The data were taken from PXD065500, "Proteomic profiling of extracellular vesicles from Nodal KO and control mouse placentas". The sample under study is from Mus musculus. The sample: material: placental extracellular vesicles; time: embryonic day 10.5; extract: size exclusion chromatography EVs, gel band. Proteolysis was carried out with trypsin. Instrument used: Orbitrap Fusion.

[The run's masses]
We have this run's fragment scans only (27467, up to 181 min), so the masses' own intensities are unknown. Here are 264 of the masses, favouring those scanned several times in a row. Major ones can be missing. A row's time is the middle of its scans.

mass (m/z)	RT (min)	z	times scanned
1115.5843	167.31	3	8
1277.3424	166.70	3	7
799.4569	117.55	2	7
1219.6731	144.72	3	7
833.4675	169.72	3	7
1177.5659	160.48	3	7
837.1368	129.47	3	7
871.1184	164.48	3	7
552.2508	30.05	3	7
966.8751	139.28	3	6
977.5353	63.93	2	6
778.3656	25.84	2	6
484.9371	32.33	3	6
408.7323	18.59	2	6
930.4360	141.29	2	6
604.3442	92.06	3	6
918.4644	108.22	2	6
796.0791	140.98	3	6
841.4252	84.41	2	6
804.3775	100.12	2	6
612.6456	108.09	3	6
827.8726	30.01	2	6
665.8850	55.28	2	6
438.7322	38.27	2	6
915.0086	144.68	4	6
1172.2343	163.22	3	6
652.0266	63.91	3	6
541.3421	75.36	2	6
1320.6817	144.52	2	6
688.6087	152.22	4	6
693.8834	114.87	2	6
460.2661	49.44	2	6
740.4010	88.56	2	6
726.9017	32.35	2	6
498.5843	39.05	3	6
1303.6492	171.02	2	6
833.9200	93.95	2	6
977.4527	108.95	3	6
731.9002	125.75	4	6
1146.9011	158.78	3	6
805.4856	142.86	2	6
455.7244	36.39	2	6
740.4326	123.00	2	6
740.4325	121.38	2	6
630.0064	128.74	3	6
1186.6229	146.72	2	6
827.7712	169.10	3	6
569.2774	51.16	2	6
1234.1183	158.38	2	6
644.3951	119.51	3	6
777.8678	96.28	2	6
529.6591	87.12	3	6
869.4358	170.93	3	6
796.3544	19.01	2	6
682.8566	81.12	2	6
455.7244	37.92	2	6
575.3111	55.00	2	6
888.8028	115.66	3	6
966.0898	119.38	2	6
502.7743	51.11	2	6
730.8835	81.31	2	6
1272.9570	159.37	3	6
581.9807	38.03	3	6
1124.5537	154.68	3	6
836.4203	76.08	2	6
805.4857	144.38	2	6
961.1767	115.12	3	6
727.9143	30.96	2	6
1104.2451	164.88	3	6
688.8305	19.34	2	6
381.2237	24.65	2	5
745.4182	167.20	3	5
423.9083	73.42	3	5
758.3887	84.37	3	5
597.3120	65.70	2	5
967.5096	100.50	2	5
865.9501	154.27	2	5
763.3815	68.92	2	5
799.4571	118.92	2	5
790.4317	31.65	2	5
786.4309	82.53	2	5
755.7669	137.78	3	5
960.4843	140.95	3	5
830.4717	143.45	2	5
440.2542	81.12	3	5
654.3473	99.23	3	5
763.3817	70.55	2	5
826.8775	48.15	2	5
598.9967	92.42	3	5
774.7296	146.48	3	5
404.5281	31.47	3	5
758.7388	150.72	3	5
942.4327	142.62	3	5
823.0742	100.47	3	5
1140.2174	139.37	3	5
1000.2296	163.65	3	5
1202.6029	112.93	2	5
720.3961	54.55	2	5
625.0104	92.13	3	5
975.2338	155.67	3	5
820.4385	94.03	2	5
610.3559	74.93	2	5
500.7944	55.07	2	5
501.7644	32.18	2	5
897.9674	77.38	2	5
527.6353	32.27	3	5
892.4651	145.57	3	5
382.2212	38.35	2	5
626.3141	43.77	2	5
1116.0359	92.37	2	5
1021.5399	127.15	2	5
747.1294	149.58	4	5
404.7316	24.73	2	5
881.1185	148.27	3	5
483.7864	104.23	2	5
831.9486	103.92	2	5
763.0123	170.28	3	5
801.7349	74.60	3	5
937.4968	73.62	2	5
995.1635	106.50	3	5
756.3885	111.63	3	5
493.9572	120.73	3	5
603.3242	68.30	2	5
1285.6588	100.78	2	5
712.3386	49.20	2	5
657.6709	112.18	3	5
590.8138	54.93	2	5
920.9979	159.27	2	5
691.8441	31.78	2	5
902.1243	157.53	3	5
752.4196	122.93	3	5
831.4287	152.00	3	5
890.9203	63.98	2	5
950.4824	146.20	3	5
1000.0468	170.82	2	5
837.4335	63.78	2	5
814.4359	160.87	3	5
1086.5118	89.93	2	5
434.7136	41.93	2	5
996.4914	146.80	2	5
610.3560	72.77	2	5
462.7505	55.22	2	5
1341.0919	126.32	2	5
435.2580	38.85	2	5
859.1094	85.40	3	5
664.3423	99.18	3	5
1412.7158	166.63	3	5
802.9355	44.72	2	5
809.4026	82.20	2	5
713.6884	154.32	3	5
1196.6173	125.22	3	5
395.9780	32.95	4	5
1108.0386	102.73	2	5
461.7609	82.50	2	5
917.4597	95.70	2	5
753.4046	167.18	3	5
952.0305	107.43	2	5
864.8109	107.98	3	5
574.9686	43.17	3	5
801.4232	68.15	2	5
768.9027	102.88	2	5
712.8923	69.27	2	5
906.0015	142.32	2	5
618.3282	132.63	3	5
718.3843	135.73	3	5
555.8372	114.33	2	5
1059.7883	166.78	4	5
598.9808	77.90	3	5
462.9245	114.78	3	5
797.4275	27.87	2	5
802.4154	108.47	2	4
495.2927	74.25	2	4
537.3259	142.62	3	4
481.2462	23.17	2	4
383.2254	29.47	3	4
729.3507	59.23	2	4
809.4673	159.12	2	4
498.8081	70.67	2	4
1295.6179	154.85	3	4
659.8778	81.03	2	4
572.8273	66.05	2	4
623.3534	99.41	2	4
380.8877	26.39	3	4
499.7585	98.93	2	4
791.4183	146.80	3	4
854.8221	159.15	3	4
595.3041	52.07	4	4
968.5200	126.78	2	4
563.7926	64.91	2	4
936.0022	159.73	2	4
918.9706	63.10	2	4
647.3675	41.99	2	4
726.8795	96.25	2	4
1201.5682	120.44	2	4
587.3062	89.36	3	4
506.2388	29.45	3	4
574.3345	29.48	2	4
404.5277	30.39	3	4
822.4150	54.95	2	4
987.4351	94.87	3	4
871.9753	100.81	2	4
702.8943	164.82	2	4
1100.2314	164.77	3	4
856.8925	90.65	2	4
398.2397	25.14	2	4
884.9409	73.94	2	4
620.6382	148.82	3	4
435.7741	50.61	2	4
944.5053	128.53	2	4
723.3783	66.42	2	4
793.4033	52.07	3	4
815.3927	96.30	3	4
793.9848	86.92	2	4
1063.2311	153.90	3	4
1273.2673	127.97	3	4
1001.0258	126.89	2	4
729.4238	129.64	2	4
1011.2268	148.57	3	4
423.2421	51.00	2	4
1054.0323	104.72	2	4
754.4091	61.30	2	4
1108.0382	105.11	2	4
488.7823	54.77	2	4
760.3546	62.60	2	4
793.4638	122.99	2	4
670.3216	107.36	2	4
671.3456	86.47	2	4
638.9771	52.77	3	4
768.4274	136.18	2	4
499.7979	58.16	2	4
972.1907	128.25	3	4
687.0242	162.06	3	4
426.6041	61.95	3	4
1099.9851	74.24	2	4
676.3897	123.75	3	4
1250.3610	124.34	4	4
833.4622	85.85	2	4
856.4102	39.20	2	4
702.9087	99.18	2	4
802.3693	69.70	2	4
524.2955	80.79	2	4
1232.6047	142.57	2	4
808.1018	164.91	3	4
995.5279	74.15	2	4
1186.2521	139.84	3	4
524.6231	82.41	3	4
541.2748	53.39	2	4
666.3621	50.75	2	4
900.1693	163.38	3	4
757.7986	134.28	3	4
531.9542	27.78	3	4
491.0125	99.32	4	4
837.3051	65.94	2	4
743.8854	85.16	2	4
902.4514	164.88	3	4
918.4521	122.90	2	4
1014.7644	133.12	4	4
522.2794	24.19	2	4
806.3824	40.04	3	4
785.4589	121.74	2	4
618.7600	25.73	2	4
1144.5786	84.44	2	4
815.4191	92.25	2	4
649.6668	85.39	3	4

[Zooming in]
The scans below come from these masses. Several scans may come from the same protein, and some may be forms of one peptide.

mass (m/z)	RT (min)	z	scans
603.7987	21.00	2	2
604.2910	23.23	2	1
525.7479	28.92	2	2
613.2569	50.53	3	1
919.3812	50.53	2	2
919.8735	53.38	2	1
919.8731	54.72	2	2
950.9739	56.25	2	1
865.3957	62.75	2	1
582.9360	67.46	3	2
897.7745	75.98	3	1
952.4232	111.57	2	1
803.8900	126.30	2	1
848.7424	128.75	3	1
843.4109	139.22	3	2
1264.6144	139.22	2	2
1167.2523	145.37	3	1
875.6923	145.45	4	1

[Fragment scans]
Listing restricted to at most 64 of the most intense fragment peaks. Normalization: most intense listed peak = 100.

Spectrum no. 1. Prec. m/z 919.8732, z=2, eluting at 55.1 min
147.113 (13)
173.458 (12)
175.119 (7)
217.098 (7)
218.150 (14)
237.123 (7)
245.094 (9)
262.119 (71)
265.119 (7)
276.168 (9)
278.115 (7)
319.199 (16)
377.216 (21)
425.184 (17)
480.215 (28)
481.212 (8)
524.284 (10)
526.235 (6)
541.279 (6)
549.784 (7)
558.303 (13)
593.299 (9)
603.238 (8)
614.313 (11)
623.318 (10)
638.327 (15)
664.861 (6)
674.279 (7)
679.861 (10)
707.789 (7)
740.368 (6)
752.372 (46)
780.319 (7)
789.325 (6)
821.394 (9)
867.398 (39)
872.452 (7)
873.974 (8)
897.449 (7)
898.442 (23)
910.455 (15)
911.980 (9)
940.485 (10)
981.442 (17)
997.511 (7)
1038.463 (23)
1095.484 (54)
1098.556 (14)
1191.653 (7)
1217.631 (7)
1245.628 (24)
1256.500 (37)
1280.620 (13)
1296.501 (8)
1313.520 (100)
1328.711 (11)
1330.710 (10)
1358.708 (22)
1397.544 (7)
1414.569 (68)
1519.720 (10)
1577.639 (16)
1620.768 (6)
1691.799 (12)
Marked peaks:
175.119: y1 +R
276.168: y2 +T
377.216: y3 +T
524.284: y4 +F
638.327: y5 +N
752.372: y6 +N
867.398: y7 +N[+0.9840]
981.442: y8 +N
1038.463: y9 +G
1095.484: y10 +G
1256.500: y11 +C[+58.0055]
1313.520: y12 +G
1414.569: y13 +T
707.789: y13 2+
1577.639: y14 +Y
789.325: y14 2+
262.119: b2 +FN
425.184: b3 +Y
526.235: b4 +T
1296.501: y12-NH3
1397.544: y13-NH3
780.319: y14-H2O 2+
245.094: b2-NH3
237.123: int. YT-CO
265.119: int. YT
278.115: int. NY
Putative IDs: {"FNYTGC[+58.0055]GGNN[+0.9840]NNFTTR": "85%", "FNYTGC[+58.0055]GGNNN[+0.9840]NFTTR": "5%"}
The peaks do not settle the modification site.
Source protein: Tissue factor pathway inhibitor (Tfpi, O54819)

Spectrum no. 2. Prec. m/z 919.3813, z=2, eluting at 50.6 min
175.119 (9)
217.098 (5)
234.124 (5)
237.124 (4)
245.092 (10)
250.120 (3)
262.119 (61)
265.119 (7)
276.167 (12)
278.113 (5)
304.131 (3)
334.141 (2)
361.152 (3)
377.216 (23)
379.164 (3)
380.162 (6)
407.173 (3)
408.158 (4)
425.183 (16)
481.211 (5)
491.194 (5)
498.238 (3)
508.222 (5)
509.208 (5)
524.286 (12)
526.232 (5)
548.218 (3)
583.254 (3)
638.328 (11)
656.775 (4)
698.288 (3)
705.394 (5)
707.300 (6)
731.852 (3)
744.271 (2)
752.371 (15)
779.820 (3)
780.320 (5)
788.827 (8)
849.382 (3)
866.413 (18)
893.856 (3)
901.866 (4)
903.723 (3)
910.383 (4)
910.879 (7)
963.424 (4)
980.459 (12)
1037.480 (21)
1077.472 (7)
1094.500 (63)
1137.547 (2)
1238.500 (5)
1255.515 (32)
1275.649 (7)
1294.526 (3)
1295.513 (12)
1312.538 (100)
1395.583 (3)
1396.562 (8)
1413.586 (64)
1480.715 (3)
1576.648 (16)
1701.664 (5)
Relative to scan 1, this peptide measures about 0.98 Da lighter. The peaks in common include scan 1's b3, b4, y1, y2, y3, y4, y5 and y6. Moved by the same mass: scan 1's y7 to 866.413, y8 to 980.459, y9 to 1037.480, y10 to 1094.500, y11 to 1255.515.
Marked peaks:
175.119: y1 +R
276.167: y2 +T
377.216: y3 +T
524.286: y4 +F
638.328: y5 +N
752.371: y6 +N
866.413: y7 +N
980.459: y8 +N
1037.480: y9 +G
1094.500: y10 +G
1255.515: y11 +C[+58.0055]
1312.538: y12 +G
656.775: y12 2+
1413.586: y13 +T
707.300: y13 2+
1576.648: y14 +Y
788.827: y14 2+
262.119: b2 +FN
425.183: b3 +Y
526.232: b4 +T
583.254: b5 +G
744.271: b6 +C[+58.0055]
849.382: y7-NH3
963.424: y8-NH3
1077.472: y10-NH3
1238.500: y11-NH3
1294.526: y12-H2O
1295.513: y12-NH3
1395.583: y13-H2O
1396.562: y13-NH3
698.288: y13-H2O 2+
779.820: y14-H2O 2+
780.320: y14-NH3 2+
245.092: b2-NH3
407.173: b3-H2O
408.158: b3-NH3
508.222: b4-H2O
509.208: b4-NH3
234.124: a2
498.238: a4
910.383: parent-H2O 2+
910.879: parent-NH3 2+
237.124: int. YT-CO
250.120: int. NY-CO
265.119: int. YT
278.113: int. NY
361.152: int. NYT-H2O
379.164: int. NYT
Putative IDs: {"FNYTGC[+58.0055]GGNNNNFTTR": "90%"}
Source protein: Tissue factor pathway inhibitor (Tfpi, O54819)

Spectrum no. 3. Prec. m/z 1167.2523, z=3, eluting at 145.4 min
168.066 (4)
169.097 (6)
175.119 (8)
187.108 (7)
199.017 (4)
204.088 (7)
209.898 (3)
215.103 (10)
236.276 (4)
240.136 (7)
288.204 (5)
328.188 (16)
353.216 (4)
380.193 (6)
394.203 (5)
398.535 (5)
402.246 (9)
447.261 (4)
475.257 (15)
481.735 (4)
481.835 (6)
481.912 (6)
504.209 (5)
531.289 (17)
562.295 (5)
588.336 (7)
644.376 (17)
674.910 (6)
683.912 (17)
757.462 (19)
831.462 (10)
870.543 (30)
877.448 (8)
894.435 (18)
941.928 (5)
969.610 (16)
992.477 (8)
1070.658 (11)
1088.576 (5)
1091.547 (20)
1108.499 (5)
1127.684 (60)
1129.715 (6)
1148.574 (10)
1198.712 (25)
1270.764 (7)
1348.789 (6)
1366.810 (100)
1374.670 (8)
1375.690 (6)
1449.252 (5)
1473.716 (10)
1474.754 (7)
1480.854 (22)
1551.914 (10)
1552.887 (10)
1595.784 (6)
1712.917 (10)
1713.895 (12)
Marked peaks:
175.119: y1 +R
288.204: y2 +L
402.246: y3 +N
531.289: y4 +E
644.376: y5 +L
757.462: y6 +L
870.543: y7 +I
969.610: y8 +V
1070.658: y9 +T
1127.684: y10 +G
1198.712: y11 +A
1366.810: y13 +PA
683.912: y13 2+
1480.854: y14 +N
1712.917: y16 +C[+58.0055]A
215.103: b2 +DV
328.188: b3 +L
475.257: b4 +F
588.336: b5 +L
831.462: b7 +KD
992.477: b8 +C[+58.0055]
1091.547: b9 +V
1148.574: b10 +G
1374.670: b12 +PE
894.435: b16 2+
1348.789: y13-H2O
674.910: y13-H2O 2+
187.108: a2
447.261: a4
169.097: int. PA
240.136: int. PAA
504.209: int. KDC[+58.0055]V
1375.690: b12 isotope
1713.895: y16 isotope
Putative IDs: {"DVLFLKDC[+58.0055]VGPEVENAC[+58.0055]ANPAAGTVILLENLR": "90%"}
Source protein: Phosphoglycerate kinase 1 (Pgk1, P09411)

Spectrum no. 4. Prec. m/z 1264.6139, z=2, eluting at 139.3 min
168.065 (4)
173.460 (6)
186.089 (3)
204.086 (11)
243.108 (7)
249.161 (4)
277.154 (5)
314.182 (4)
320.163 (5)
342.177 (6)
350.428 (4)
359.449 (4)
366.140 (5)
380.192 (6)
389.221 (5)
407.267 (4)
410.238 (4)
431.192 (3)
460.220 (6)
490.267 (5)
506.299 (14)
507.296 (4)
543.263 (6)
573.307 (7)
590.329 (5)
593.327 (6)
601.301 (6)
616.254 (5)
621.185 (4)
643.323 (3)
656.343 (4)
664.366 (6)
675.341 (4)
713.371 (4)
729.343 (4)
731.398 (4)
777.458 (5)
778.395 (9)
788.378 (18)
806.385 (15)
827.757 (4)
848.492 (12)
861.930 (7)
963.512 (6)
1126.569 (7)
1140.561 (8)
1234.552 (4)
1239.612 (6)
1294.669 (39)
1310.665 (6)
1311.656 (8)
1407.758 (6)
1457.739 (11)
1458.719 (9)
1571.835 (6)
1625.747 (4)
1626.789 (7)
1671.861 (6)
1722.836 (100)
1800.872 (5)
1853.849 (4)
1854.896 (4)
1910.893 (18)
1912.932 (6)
Marked peaks:
407.267: y3 +FIK
593.327: y5 +GE
664.366: y6 +A
777.458: y7 +L
848.492: y8 +A
963.512: y9 +D
1126.569: y10 +Y
1294.669: y12 +PA
1407.758: y13 +L
1625.747: y15 +GC[+58.0055]
1722.836: y16 +P
861.930: y16 2+
1853.849: y17 +M
1910.893: y18 +G
186.089: b2 +GQ
243.108: b3 +G
342.177: b4 +V
675.341: b7 +YLG
806.385: b8 +M
1234.552: b12
601.301: b6-NH3
788.378: b8-H2O
314.182: a4
778.395: a8
249.161: int. YL-CO
277.154: int. YL
320.163: int. GVY
Putative IDs: {"GQGVYLGMPGC[+58.0055]LPAYDALAGEFIK": "90%"}
Source protein: Endoplasmic reticulum resident protein 29 (Erp29, P57759)

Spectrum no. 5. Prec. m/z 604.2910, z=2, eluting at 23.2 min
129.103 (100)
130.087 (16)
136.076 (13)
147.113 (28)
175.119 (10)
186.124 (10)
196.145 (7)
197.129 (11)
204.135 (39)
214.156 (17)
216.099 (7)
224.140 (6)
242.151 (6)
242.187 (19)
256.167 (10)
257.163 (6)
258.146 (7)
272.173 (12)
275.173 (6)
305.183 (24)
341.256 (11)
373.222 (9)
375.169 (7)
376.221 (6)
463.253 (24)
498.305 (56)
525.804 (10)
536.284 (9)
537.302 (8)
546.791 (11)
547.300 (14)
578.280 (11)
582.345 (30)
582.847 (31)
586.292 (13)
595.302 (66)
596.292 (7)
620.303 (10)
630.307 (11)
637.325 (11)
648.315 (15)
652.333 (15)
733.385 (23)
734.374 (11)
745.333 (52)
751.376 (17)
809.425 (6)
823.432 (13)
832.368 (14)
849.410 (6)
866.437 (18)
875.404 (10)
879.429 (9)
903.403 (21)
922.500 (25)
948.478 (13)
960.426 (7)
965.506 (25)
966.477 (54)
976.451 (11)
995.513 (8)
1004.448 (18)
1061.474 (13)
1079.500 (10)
Marked peaks:
147.113: y1 +K
204.135: y2 +G
305.183: y3 +T
376.221: y4 +A
463.253: y5 +S
578.280: y6 +N[Deamidated]
630.307: b4
745.333: b5 +N[Deamidated]
832.368: b6 +S
903.403: b7 +A
1004.448: b8 +T
1061.474: b9 +G
129.103: y1-H2O
130.087: y1-NH3
186.124: y2-H2O
875.404: a7
976.451: a8
136.076: imm. Y
Putative IDs: {"RFYYN[Deamidated]SATGK": "99%"}
Source protein: Tissue factor pathway inhibitor (Tfpi, O54819)

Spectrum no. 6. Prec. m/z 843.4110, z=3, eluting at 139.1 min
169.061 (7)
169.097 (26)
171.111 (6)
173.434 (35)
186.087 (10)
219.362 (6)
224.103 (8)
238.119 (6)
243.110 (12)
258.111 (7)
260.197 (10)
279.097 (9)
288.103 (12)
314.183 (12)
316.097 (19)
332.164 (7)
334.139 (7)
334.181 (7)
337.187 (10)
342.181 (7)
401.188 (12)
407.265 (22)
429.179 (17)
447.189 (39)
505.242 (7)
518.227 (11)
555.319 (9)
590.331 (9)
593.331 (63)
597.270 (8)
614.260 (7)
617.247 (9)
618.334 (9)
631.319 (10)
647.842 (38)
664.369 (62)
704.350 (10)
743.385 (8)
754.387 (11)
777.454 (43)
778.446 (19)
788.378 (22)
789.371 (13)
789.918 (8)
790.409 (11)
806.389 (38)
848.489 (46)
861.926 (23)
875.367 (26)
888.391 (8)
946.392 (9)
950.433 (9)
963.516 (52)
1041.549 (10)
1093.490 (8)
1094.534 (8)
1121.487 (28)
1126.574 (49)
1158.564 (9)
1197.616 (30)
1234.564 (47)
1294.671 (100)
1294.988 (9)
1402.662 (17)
Same neutral mass as scan 4, in a different charge state and at about the same time. The peaks in common include scan 4's y5, y6, y7, y8, y9, y10, y12 and y16 2+.
Marked peaks:
260.197: y2 +IK
407.265: y3 +F
593.331: y5 +GE
664.369: y6 +A
777.454: y7 +L
848.489: y8 +A
963.516: y9 +D
1126.574: y10 +Y
1197.616: y11 +A
1294.671: y12 +P
647.842: y12 2+
861.926: y16 2+
186.087: b2 +GQ
243.110: b3 +G
342.181: b4 +V
505.242: b5 +Y
618.334: b6 +L
806.389: b8 +GM
1121.487: b11 +PGC[+58.0055]
1234.564: b12 +L
1402.662: b14 +PA
169.061: b2-NH3
788.378: b8-H2O
789.371: b8-NH3
314.183: a4
590.331: a6
1093.490: a11
169.097: int. PA
171.111: int. LG
258.111: int. AGE
279.097: int. YD
316.097: int. PGC[+58.0055]
332.164: int. PAY
334.139: int. GEF
334.181: int. YLG
429.179: int. PGC[+58.0055]L
447.189: int. PAYD
518.227: int. PAYDA
597.270: int. PGC[+58.0055]LPA
631.319: int. PAYDAL
778.446: y7 isotope
Putative IDs: {"GQGVYLGMPGC[+58.0055]LPAYDALAGEFIK": "90%"}
Source protein: Endoplasmic reticulum resident protein 29 (Erp29, P57759)

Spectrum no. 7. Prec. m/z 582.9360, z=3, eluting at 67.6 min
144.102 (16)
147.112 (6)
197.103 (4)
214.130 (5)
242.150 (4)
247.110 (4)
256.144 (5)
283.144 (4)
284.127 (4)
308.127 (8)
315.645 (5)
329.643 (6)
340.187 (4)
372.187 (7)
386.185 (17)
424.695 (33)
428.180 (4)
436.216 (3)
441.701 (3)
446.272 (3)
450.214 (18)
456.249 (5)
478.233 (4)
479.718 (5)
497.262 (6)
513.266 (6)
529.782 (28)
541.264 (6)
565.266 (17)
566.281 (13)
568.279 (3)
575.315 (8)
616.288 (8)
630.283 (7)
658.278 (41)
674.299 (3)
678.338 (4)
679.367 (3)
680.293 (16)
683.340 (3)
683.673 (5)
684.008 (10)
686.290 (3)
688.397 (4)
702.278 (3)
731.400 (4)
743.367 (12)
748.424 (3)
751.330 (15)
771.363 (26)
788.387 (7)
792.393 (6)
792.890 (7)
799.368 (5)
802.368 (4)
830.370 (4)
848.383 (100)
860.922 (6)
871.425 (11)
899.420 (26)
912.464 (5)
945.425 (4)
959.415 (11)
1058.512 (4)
Marked peaks:
147.112: y1 +K
308.127: y2 +C[+58.0055]
478.233: y4 +GL
565.266: y5 +S
680.293: y6 +D
751.330: y7 +A
848.383: y8 +P
424.695: y8 2+
214.130: b2 +GR
497.262: b4 +PW
658.278: b5 +C[+58.0055]
329.643: b5 2+
771.363: b6 +L
386.185: b6 2+
899.420: b7 +Q
450.214: b7 2+
830.370: y8-H2O
959.415: y9-NH3
479.718: y9-H2O 2+
197.103: b2-NH3
441.701: b7-NH3 2+
630.283: a5
743.367: a6
871.425: a7
242.150: int. LQ
284.127: int. PAD
428.180: int. PADSG
541.264: int. PADSGL
686.290: int. PWC[+58.0055]LQ
Putative IDs: {"GRPWC[+58.0055]LQPADSGLC[+58.0055]K": "90%"}
Source protein: Tissue factor pathway inhibitor (Tfpi, O54819)

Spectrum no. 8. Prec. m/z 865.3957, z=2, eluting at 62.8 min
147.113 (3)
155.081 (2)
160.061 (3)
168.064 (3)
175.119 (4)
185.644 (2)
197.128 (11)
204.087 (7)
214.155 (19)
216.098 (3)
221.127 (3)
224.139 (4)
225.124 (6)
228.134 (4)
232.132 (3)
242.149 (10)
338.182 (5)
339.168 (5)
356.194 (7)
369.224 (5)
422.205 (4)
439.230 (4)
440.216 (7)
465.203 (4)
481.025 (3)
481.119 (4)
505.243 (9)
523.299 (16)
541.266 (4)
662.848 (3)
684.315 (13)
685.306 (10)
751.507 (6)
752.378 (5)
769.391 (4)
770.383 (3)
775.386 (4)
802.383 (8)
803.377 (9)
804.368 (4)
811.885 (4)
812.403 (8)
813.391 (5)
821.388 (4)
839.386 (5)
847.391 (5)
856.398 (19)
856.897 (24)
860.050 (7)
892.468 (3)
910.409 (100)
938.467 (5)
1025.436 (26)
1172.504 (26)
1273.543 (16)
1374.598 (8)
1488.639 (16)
Marked peaks:
175.119: y1 +R
369.224: y3 +PP
523.299: y5 +PG
684.315: y6 +C[+58.0055]
910.409: y8 +PE
1025.436: y9 +D
1172.504: y10 +F
1273.543: y11 +T
1374.598: y12 +T
1488.639: y13 +N
242.149: b2 +QL
356.194: b3 +N
224.139: b2-H2O
225.124: b2-NH3
338.182: b3-H2O
339.168: b3-NH3
439.230: b4-H2O
440.216: b4-NH3
541.266: b5-NH3
802.383: b7-H2O
214.155: a2
856.398: parent-H2O 2+
155.081: int. PG
216.098: int. NT
228.134: int. LN
465.203: int. TTFD
856.897: parent-H2O 2+ isotope
Putative IDs: {"QLNTTFDPEC[+58.0055]PGPPR": "90%"}
Source protein: 1-phosphatidylinositol 4,5-bisphosphate phosphodiesterase delta-3 (Plcd3, Q8K2J0)

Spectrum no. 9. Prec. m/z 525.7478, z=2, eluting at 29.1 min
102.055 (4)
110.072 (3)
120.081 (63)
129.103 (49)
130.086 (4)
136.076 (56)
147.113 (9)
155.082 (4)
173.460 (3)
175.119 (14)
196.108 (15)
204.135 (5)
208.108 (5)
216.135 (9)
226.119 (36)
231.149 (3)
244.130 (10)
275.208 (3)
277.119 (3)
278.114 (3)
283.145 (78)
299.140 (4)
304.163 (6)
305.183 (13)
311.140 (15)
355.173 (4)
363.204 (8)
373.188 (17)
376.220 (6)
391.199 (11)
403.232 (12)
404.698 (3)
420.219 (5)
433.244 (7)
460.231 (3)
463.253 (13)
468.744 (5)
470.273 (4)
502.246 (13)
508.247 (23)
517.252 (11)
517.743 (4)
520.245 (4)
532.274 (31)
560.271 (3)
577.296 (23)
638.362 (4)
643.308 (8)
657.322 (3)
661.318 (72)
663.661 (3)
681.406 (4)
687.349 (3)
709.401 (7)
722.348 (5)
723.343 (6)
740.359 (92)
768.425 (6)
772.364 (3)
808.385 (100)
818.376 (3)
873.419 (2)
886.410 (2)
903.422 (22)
Against scan 5, this peptide measures about 157.09 Da lighter. Recurring here: scan 5's y1, y2, y3, y4 and y5.
Marked peaks:
147.113: y1 +K
204.135: y2 +G
305.183: y3 +T
376.220: y4 +A
463.253: y5 +S
577.296: y6 +N
740.359: y7 +Y
903.422: y8 +Y
311.140: b2 +FY
129.103: y1-H2O
130.086: y1-NH3
560.271: y6-NH3
722.348: y7-H2O
283.145: a2
278.114: int. YN
120.081: imm. F
136.076: imm. Y
Putative IDs: {"FYYNSATGK": "99%"}
Source protein: Tissue factor pathway inhibitor (Tfpi, O54819)

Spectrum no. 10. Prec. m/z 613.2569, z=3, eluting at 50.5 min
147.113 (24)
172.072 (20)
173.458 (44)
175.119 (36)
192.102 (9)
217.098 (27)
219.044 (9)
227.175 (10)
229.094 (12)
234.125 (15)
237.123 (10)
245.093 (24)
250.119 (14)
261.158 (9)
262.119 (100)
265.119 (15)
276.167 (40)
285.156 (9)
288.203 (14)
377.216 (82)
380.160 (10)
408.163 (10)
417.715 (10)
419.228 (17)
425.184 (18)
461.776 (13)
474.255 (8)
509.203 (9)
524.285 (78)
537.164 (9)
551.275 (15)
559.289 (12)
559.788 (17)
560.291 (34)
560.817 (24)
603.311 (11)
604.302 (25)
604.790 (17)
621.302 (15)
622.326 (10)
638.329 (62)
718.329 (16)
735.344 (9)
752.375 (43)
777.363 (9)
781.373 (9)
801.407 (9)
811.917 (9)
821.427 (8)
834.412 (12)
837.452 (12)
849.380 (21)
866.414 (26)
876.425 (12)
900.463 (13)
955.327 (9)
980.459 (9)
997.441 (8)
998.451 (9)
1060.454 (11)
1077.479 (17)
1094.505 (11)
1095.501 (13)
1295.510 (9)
The same neutral mass as scan 2, at another charge and at about the same time. Recurring here: that scan's y2, y3, y4, y5, y6, y7, y8 and y10.
Marked peaks:
175.119: y1 +R
276.167: y2 +T
377.216: y3 +T
524.285: y4 +F
638.329: y5 +N
752.375: y6 +N
866.414: y7 +N
980.459: y8 +N
1094.505: y10 +GG
262.119: b2 +FN
425.184: b3 +Y
621.302: y5-NH3
735.344: y6-NH3
849.380: y7-NH3
1077.479: y10-NH3
1295.510: y12-NH3
245.093: b2-NH3
509.203: b4-NH3
955.327: b9-NH3
234.125: a2
172.072: int. GN
219.044: int. GC[+58.0055]
229.094: int. NN
237.123: int. YT-CO
265.119: int. YT
1095.501: y10 isotope
Putative IDs: {"FNYTGC[+58.0055]GGNNNNFTTR": "90%"}
Source protein: Tissue factor pathway inhibitor (Tfpi, O54819)

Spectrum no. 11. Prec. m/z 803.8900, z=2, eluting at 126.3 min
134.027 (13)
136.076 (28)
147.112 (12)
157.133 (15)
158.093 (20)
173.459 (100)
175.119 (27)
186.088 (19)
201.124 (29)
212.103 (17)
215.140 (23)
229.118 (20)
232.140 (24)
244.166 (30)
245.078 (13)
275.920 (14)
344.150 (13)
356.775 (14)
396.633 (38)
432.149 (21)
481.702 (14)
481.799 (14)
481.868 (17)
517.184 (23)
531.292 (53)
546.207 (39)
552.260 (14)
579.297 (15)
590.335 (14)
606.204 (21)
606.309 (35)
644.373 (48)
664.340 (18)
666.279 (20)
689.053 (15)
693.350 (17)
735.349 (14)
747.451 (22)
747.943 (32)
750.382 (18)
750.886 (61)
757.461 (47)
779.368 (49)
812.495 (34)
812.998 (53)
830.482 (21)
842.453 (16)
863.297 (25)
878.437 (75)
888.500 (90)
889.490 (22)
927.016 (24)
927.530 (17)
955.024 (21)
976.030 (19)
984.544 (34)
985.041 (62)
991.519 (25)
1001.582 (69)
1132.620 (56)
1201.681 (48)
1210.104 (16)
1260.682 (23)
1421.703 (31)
Marked peaks:
175.119: y1 +R
232.140: y2 +G
531.292: y5 +GLE
644.373: y6 +L
757.461: y7 +I
888.500: y8 +M
1001.582: y9 +L
1132.620: y10 +M
1260.682: y11 +Q
1421.703: y12 +C[+58.0055]
186.088: b2 +NA
606.204: b5 +C[+58.0055]QM
344.150: y3-NH3
984.544: y9-NH3
158.093: a2
889.490: y8 isotope
Putative IDs: {"NAC[+58.0055]QMLMILGLEGR": "90%"}
Source protein: Cullin-3 (Cul3, Q9JLV5)

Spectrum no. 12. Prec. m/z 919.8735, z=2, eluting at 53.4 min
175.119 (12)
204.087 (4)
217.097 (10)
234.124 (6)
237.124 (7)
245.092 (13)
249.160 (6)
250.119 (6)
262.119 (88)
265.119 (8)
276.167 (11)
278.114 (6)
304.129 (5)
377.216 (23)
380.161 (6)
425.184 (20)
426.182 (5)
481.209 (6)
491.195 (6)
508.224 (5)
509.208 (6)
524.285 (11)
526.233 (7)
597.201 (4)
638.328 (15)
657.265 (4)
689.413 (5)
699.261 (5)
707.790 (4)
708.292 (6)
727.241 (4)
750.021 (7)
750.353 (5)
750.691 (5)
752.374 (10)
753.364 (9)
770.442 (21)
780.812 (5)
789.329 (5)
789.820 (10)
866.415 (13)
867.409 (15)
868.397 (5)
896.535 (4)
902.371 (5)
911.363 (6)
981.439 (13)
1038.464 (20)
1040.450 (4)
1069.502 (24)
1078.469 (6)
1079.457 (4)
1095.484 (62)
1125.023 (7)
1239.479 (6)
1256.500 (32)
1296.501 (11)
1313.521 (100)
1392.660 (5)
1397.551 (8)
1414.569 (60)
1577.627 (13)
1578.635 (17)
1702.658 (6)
Marked peaks:
175.119: y1 +R
276.167: y2 +T
377.216: y3 +T
524.285: y4 +F
638.328: y5 +N
752.374: y6 +N
866.415: y7 +N
981.439: y8 +N[+0.9840]
1038.464: y9 +G
1095.484: y10 +G
1256.500: y11 +C[+58.0055]
1313.521: y12 +G
657.265: y12 2+
1414.569: y13 +T
707.790: y13 2+
1577.627: y14 +Y
789.329: y14 2+
262.119: b2 +FN
425.184: b3 +Y
526.233: b4 +T
1078.469: y10-NH3
1239.479: y11-NH3
1296.501: y12-NH3
1397.551: y13-NH3
780.812: y14-NH3 2+
245.092: b2-NH3
508.224: b4-H2O
509.208: b4-NH3
727.241: b6-NH3
234.124: a2
911.363: parent-NH3 2+
237.124: int. YT-CO
250.119: int. NY-CO
265.119: int. YT
278.114: int. NY
426.182: b3 isotope
708.292: y13 2+ isotope
789.820: y14 2+ isotope
1079.457: y10-NH3 isotope
1578.635: y14 isotope
Putative IDs: {"FNYTGC[+58.0055]GGN[+0.9840]NNNFTTR": "50%", "FNYTGC[+58.0055]GGNNN[+0.9840]NFTTR": "25%", "FNYTGC[+58.0055]GGNN[+0.9840]NNFTTR": "15%"}
The peaks do not settle the modification site.
Source protein: Tissue factor pathway inhibitor (Tfpi, O54819)

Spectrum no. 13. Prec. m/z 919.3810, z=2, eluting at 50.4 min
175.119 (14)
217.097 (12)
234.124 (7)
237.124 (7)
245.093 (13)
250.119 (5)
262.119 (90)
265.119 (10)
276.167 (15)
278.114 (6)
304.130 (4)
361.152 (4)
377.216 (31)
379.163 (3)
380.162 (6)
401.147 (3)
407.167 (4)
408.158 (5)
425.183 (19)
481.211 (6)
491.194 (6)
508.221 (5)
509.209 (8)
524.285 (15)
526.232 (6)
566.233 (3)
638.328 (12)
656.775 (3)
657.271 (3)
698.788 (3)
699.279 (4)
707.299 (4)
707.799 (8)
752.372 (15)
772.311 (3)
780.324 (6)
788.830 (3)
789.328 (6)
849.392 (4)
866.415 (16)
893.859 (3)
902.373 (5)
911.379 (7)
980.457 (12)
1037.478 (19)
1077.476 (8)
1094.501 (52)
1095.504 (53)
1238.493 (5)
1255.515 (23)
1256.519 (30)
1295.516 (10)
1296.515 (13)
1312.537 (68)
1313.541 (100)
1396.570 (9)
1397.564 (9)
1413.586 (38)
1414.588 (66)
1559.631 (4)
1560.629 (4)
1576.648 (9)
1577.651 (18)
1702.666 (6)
The same precursor as scan 2 and at about the same time. The peaks in common include that scan's y10, y11, y12, y12 2+, y13, y13 2+, y14 and y14 2+.
Marked peaks:
175.119: y1 +R
276.167: y2 +T
377.216: y3 +T
524.285: y4 +F
638.328: y5 +N
752.372: y6 +N
866.415: y7 +N
980.457: y8 +N
1037.478: y9 +G
1094.501: y10 +G
1255.515: y11 +C[+58.0055]
1312.537: y12 +G
656.775: y12 2+
1413.586: y13 +T
707.299: y13 2+
1576.648: y14 +Y
788.830: y14 2+
262.119: b2 +FN
425.183: b3 +Y
526.232: b4 +T
849.392: y7-NH3
1077.476: y10-NH3
1238.493: y11-NH3
1295.516: y12-NH3
1396.570: y13-NH3
698.788: y13-NH3 2+
1559.631: y14-NH3
245.093: b2-NH3
408.158: b3-NH3
508.221: b4-H2O
509.209: b4-NH3
234.124: a2
237.124: int. YT-CO
250.119: int. NY-CO
265.119: int. YT
278.114: int. NY
361.152: int. NYT-H2O
379.163: int. NYT
657.271: y12 2+ isotope
699.279: y13-NH3 2+ isotope
1095.504: y10 isotope
1256.519: y11 isotope
1296.515: y12-NH3 isotope
1313.541: y12 isotope
1397.564: y13-NH3 isotope
1560.629: y14-NH3 isotope
Putative IDs: {"FNYTGC[+58.0055]GGNNNNFTTR": "90%"}
Source protein: Tissue factor pathway inhibitor (Tfpi, O54819)

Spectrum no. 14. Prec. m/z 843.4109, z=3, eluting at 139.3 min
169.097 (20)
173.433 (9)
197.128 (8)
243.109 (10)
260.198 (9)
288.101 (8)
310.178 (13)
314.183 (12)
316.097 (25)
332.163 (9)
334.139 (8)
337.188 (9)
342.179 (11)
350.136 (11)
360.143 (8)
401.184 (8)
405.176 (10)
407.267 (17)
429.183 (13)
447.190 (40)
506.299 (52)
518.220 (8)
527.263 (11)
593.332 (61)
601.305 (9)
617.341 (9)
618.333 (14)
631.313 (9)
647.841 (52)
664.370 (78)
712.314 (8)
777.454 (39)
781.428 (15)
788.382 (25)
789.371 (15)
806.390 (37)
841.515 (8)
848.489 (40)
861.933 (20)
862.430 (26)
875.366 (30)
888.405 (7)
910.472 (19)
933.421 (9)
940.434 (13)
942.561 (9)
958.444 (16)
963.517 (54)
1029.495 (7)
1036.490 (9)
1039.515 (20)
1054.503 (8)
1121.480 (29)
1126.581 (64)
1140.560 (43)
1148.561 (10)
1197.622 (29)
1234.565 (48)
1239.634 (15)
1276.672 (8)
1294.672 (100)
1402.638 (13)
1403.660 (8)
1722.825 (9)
The same precursor as scan 6 and at about the same time. Recurring here: scan 6's y7, y8, y9, y10, y11, y12, y12 2+ and y16 2+.
Marked peaks:
260.198: y2 +IK
407.267: y3 +F
593.332: y5 +GE
664.370: y6 +A
777.454: y7 +L
848.489: y8 +A
963.517: y9 +D
1126.581: y10 +Y
1197.622: y11 +A
1294.672: y12 +P
647.841: y12 2+
861.933: y16 2+
243.109: b3 +GQG
342.179: b4 +V
618.333: b6 +YL
806.390: b8 +GM
1121.480: b11 +PGC[+58.0055]
1234.565: b12 +L
1276.672: y12-H2O
601.305: b6-NH3
788.382: b8-H2O
314.183: a4
169.097: int. PA
316.097: int. PGC[+58.0055]
332.163: int. PAY
334.139: int. GEF
350.136: int. AYD
405.176: int. AGEF
429.183: int. PGC[+58.0055]L
447.190: int. PAYD
518.220: int. PAYDA
631.313: int. PAYDAL
862.430: y16 2+ isotope
Putative IDs: {"GQGVYLGMPGC[+58.0055]LPAYDALAGEFIK": "90%"}
Source protein: Endoplasmic reticulum resident protein 29 (Erp29, P57759)

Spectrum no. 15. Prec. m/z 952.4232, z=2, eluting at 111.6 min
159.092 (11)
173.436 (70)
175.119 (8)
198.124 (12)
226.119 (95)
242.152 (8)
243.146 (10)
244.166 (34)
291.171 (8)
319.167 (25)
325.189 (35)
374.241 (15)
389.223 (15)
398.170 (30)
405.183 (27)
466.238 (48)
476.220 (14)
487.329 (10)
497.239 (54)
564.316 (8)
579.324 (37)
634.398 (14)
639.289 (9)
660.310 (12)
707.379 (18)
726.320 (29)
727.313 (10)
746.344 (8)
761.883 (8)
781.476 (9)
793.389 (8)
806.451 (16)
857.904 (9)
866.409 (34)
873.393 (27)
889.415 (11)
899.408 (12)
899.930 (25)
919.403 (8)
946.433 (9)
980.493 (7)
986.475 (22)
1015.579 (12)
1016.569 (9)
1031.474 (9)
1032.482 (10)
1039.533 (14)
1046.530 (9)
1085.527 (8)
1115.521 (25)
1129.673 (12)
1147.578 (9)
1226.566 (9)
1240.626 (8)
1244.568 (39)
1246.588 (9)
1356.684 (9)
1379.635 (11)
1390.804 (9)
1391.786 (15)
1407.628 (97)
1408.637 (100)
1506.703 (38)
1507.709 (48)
Marked peaks:
244.166: y2 +PK
405.183: y3 +C[+58.0055]
476.220: y4 +A
639.289: y5 +Y
726.320: y6 +S
873.393: y7 +F
986.475: y8 +L
1115.521: y9 +E
1244.568: y10 +E
1407.628: y11 +Y
1506.703: y12 +V
866.409: y14 2+ +PQ
398.170: b4
497.239: b5 +V
660.310: b6 +Y
1031.474: b9 +EEL
1226.566: y10-H2O
857.904: y14-NH3 2+
325.189: int. PQV
746.344: int. PQVYEE
727.313: y6 isotope
1032.482: b9 isotope
1408.637: y11 isotope
1507.709: y12 isotope
Putative IDs: {"GDPQVYEELFSYAC[+58.0055]PK": "90%"}
Source protein: Eukaryotic translation initiation factor 3 subunit L (Eif3l, Q8QZY1)

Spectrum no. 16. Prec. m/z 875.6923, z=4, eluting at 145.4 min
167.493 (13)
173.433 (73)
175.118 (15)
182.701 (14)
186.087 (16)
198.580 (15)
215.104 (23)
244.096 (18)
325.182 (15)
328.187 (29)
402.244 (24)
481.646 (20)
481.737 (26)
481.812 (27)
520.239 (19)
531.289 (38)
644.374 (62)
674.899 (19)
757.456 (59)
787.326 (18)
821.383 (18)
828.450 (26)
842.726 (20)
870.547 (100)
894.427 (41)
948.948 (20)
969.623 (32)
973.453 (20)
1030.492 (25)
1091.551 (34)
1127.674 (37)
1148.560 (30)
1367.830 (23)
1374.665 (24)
The same neutral mass as scan 3, at another charge and at about the same time. The peaks in common include that scan's y1, y3, y4, y5, y6, y7, y8 and y10.
Marked peaks:
175.118: y1 +R
402.244: y3 +NL
531.289: y4 +E
644.374: y5 +L
757.456: y6 +L
870.547: y7 +I
969.623: y8 +V
1127.674: y10 +GT
215.104: b2 +DV
328.187: b3 +L
1091.551: b9
1148.560: b10 +G
1374.665: b12 +PE
894.427: b16 2+
674.899: y13-H2O 2+
186.087: int. NA
244.096: int. EN
Putative IDs: {"DVLFLKDC[+58.0055]VGPEVENAC[+58.0055]ANPAAGTVILLENLR": "90%"}
Source protein: Phosphoglycerate kinase 1 (Pgk1, P09411)

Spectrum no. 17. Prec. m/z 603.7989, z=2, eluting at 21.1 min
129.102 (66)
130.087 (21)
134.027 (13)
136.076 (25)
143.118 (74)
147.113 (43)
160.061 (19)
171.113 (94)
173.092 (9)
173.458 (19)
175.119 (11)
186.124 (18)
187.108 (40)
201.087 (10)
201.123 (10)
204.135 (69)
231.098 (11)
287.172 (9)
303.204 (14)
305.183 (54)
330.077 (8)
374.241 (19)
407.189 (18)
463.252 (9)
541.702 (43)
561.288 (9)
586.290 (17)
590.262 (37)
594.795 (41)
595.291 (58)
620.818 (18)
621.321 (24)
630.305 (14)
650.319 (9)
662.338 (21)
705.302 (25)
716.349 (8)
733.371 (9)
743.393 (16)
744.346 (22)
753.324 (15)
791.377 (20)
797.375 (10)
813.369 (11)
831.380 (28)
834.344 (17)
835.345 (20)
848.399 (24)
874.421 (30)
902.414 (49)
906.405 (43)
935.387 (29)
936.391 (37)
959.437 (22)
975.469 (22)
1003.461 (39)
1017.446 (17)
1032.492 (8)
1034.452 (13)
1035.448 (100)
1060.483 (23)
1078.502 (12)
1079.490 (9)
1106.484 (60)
Relative to scan 5, the neutral mass is about 0.98 Da lighter. Shared peaks include scan 5's b4, y1, y2, y3 and y5. Moved by the same mass: that scan's b5 to 744.346, b6 to 831.380, b7 to 902.414, b8 to 1003.461, b9 to 1060.483.
Marked peaks:
147.113: y1 +K
204.135: y2 +G
305.183: y3 +T
463.252: y5 +SA
630.305: b4
744.346: b5 +N
831.380: b6 +S
902.414: b7 +A
1003.461: b8 +T
1060.483: b9 +G
129.102: y1-H2O
130.087: y1-NH3
186.124: y2-H2O
187.108: y2-NH3
287.172: y3-H2O
813.369: b6-H2O
407.189: b6-H2O 2+
716.349: a5
874.421: a7
975.469: a8
1032.492: a9
594.795: parent-H2O 2+
595.291: parent-NH3 2+
136.076: imm. Y
Putative IDs: {"RFYYNSATGK": "99%"}
Source protein: Tissue factor pathway inhibitor (Tfpi, O54819)

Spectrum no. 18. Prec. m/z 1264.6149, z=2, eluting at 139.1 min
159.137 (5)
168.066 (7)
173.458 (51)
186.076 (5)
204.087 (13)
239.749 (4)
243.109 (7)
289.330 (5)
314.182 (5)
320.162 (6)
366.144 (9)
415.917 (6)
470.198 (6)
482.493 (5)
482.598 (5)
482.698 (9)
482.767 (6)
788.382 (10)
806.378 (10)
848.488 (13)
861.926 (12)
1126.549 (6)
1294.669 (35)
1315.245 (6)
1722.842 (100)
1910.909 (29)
The same precursor as scan 4 and at about the same time. Recurring here: scan 4's b3, y8, y12, y16, y16 2+ and y18.
Marked peaks:
848.488: y8
1294.669: y12
1722.842: y16
861.926: y16 2+
1910.909: y18 +GM
243.109: b3 +GQG
788.382: b8-H2O
320.162: int. GVY
Putative IDs: {"GQGVYLGMPGC[+58.0055]LPAYDALAGEFIK": "90%"}
Source protein: Endoplasmic reticulum resident protein 29 (Erp29, P57759)

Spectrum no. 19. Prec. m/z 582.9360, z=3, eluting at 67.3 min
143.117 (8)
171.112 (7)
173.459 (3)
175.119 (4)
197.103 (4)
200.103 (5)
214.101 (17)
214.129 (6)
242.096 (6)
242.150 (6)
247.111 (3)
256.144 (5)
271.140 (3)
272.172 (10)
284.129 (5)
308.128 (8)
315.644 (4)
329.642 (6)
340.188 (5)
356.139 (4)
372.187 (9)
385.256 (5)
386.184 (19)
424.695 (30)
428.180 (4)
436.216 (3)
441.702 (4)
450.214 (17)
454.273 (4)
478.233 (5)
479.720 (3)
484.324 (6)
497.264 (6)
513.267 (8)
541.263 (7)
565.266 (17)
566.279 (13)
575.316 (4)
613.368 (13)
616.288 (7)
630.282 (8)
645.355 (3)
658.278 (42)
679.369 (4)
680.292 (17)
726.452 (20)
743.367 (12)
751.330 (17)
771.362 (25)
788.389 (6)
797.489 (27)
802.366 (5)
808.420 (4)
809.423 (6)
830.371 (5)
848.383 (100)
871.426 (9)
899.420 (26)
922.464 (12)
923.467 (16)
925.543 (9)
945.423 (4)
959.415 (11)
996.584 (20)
The same precursor as scan 7 and at about the same time. Recurring here: that scan's b7 2+, y2, y4, y5, y6, y7, y8 and y8 2+.
Marked peaks:
308.128: y2 +C[+58.0055]K
478.233: y4 +GL
565.266: y5 +S
680.292: y6 +D
751.330: y7 +A
848.383: y8 +P
424.695: y8 2+
214.129: b2 +GR
497.264: b4 +PW
658.278: b5 +C[+58.0055]
329.642: b5 2+
771.362: b6 +L
386.184: b6 2+
899.420: b7 +Q
450.214: b7 2+
830.371: y8-H2O
959.415: y9-NH3
479.720: y9-H2O 2+
197.103: b2-NH3
441.702: b7-NH3 2+
630.282: a5
743.367: a6
871.426: a7
284.129: int. PAD
428.180: int. PADSG
541.263: int. PADSGL
566.279: y5 isotope
Putative IDs: {"GRPWC[+58.0055]LQPADSGLC[+58.0055]K": "90%"}
Source protein: Tissue factor pathway inhibitor (Tfpi, O54819)
Looks chimeric with: AVAQALEVIPR (2+, m/z 583.85): b2 171.112, y1 175.119, b3 242.150, y2 272.172, y3 385.256, y4 484.324, y5 613.368, y6 726.452, y7 797.489, y8 925.543, y9 996.584

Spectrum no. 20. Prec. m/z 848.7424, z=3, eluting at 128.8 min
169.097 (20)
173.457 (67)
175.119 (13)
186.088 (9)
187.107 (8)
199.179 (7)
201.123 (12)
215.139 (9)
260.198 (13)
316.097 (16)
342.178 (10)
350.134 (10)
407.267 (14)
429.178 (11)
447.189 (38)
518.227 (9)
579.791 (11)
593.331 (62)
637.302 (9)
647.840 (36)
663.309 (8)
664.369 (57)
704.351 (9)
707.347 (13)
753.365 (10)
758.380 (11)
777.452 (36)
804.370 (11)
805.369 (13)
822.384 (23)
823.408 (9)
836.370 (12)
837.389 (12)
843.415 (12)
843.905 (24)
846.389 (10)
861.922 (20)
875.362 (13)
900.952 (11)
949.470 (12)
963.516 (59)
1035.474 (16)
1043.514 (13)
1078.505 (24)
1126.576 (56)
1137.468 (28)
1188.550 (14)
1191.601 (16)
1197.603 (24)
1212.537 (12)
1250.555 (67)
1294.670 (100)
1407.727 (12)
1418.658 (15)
Against scan 4, the neutral mass is about 15.99 Da heavier. The peaks in common include scan 4's y3, y5, y6, y7, y9, y10, y12 and y16 2+. Moved by the same mass: that scan's b8 to 822.384, b12 to 1250.555.
Marked peaks:
260.198: y2 +IK
407.267: y3 +F
593.331: y5 +GE
664.369: y6 +A
777.452: y7 +L
963.516: y9 +DA
1126.576: y10 +Y
1294.670: y12 +PA
647.840: y12 2+
861.922: y16 2+
186.088: b2 +GQ
342.178: b4 +GV
822.384: b8
1137.468: b11 +PGC[+58.0055]
1250.555: b12 +L
1418.658: b14 +PA
758.380: b8-CH4SO
804.370: b8-H2O
169.097: int. PA
316.097: int. PGC[+58.0055]
350.134: int. AYD
429.178: int. PGC[+58.0055]L
447.189: int. PAYD
518.227: int. PAYDA
Putative IDs: {"GQGVYLGM[+15.9949]PGC[+58.0055]LPAYDALAGEFIK": "90%"}
Source protein: Endoplasmic reticulum resident protein 29 (Erp29, P57759)

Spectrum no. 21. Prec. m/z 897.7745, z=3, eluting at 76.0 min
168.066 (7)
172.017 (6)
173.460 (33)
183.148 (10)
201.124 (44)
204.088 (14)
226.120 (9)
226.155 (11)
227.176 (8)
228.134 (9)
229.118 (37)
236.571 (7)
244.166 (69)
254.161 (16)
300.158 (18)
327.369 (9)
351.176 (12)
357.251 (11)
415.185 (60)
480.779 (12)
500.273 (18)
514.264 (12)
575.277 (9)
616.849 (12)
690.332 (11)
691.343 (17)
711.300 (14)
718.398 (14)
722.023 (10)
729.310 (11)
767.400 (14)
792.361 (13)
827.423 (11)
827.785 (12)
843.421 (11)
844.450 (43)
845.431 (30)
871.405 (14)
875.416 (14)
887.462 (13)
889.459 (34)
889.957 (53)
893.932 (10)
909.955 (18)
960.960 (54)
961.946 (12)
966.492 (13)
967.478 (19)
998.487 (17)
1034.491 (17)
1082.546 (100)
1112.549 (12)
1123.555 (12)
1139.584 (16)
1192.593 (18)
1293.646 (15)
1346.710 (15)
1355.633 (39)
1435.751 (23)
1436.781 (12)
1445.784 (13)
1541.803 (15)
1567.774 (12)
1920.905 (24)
Marked peaks:
244.166: y2 +PK
1435.751: y13
718.398: y13 2+
998.487: y19 2+
229.118: b2 +DL
300.158: b3 +A
415.185: b4 +D
226.155: y2-H2O
889.459: y16-NH3 2+
1920.905: y18-H2O
960.960: y18-H2O 2+
201.124: a2
226.120: int. PQ
514.264: int. DLRE
889.957: y16-NH3 2+ isotope
Putative IDs: {"DLADLPAGGSETEPQGAPIDLREDPK": "90%"}
Source protein: Solute carrier family 38 member 10 (Slc38a10, Q5I012)

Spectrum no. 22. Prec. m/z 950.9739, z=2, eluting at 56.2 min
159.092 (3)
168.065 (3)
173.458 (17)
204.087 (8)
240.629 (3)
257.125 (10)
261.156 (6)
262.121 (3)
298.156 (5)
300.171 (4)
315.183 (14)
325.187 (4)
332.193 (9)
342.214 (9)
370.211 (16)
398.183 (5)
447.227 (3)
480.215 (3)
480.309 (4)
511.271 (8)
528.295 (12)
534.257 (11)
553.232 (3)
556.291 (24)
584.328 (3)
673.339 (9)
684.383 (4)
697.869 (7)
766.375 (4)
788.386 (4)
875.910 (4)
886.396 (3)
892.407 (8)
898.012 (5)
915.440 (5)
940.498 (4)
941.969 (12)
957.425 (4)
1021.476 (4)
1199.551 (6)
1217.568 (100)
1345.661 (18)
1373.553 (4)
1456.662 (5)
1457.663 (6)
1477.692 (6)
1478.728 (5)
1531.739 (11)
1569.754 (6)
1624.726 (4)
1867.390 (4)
Marked peaks:
261.156: y3 +GGK
332.193: y4 +A
447.227: y5 +D
534.257: y6 +S
892.407: y10
1217.568: y13 +PVE
1345.661: y14 +K
673.339: y14 2+
1531.739: y15 +W
766.375: y15 2+
915.440: y19 2+
257.125: b4
370.211: b5 +L
556.291: b6 +W
684.383: b7 +K
1569.754: b16
1199.551: y13-H2O
342.214: a5
528.295: a6
941.969: parent-H2O 2+
300.171: int. LW
315.183: int. WK
159.092: imm. W
Putative IDs: {"AGGALWKPVESAAESDAGGK": "99%"}
Source protein: Solute carrier family 38 member 10 (Slc38a10, Q5I012)

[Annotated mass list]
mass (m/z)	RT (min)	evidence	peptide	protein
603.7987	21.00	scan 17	RFYYNSATGK	Tfpi
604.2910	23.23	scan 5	RFYYN[Deamidated]SATGK	Tfpi
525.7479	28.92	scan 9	FYYNSATGK	Tfpi
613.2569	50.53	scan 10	FNYTGC[+58.0055]GGNNNNFTTR	Tfpi
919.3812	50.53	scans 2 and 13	FNYTGC[+58.0055]GGNNNNFTTR	Tfpi
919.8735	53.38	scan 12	FNYTGC[+58.0055]GGN[+0.9840]NNNFTTR (site uncertain)	Tfpi
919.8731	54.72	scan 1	FNYTGC[+58.0055]GGNN[+0.9840]NNFTTR (site uncertain)	Tfpi
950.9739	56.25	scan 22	AGGALWKPVESAAESDAGGK	Slc38a10
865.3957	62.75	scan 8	QLNTTFDPEC[+58.0055]PGPPR	Plcd3
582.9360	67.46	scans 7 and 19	GRPWC[+58.0055]LQPADSGLC[+58.0055]K	Tfpi
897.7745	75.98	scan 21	DLADLPAGGSETEPQGAPIDLREDPK	Slc38a10
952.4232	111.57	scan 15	GDPQVYEELFSYAC[+58.0055]PK	Eif3l
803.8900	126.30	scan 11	NAC[+58.0055]QMLMILGLEGR	Cul3
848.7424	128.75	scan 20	GQGVYLGM[+15.9949]PGC[+58.0055]LPAYDALAGEFIK	Erp29
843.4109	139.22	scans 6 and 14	GQGVYLGMPGC[+58.0055]LPAYDALAGEFIK	Erp29
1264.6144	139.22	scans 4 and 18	GQGVYLGMPGC[+58.0055]LPAYDALAGEFIK	Erp29
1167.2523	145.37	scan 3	DVLFLKDC[+58.0055]VGPEVENAC[+58.0055]ANPAAGTVILLENLR	Pgk1
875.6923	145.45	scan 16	DVLFLKDC[+58.0055]VGPEVENAC[+58.0055]ANPAAGTVILLENLR	Pgk1

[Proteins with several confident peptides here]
- Scans 1, 2, 5, 7, 9, 10, 12, 13, 17 and 19: 4 peptides of Tissue factor pathway inhibitor (Tfpi, O54819). These scans cover residues 221-235, 240-249 and 253-268 of its 306 residues.
- Scans 21 and 22: 2 peptides of Solute carrier family 38 member 10 (Slc38a10, Q5I012). These scans cover residues 626-645 and 810-835 of its 1090 residues.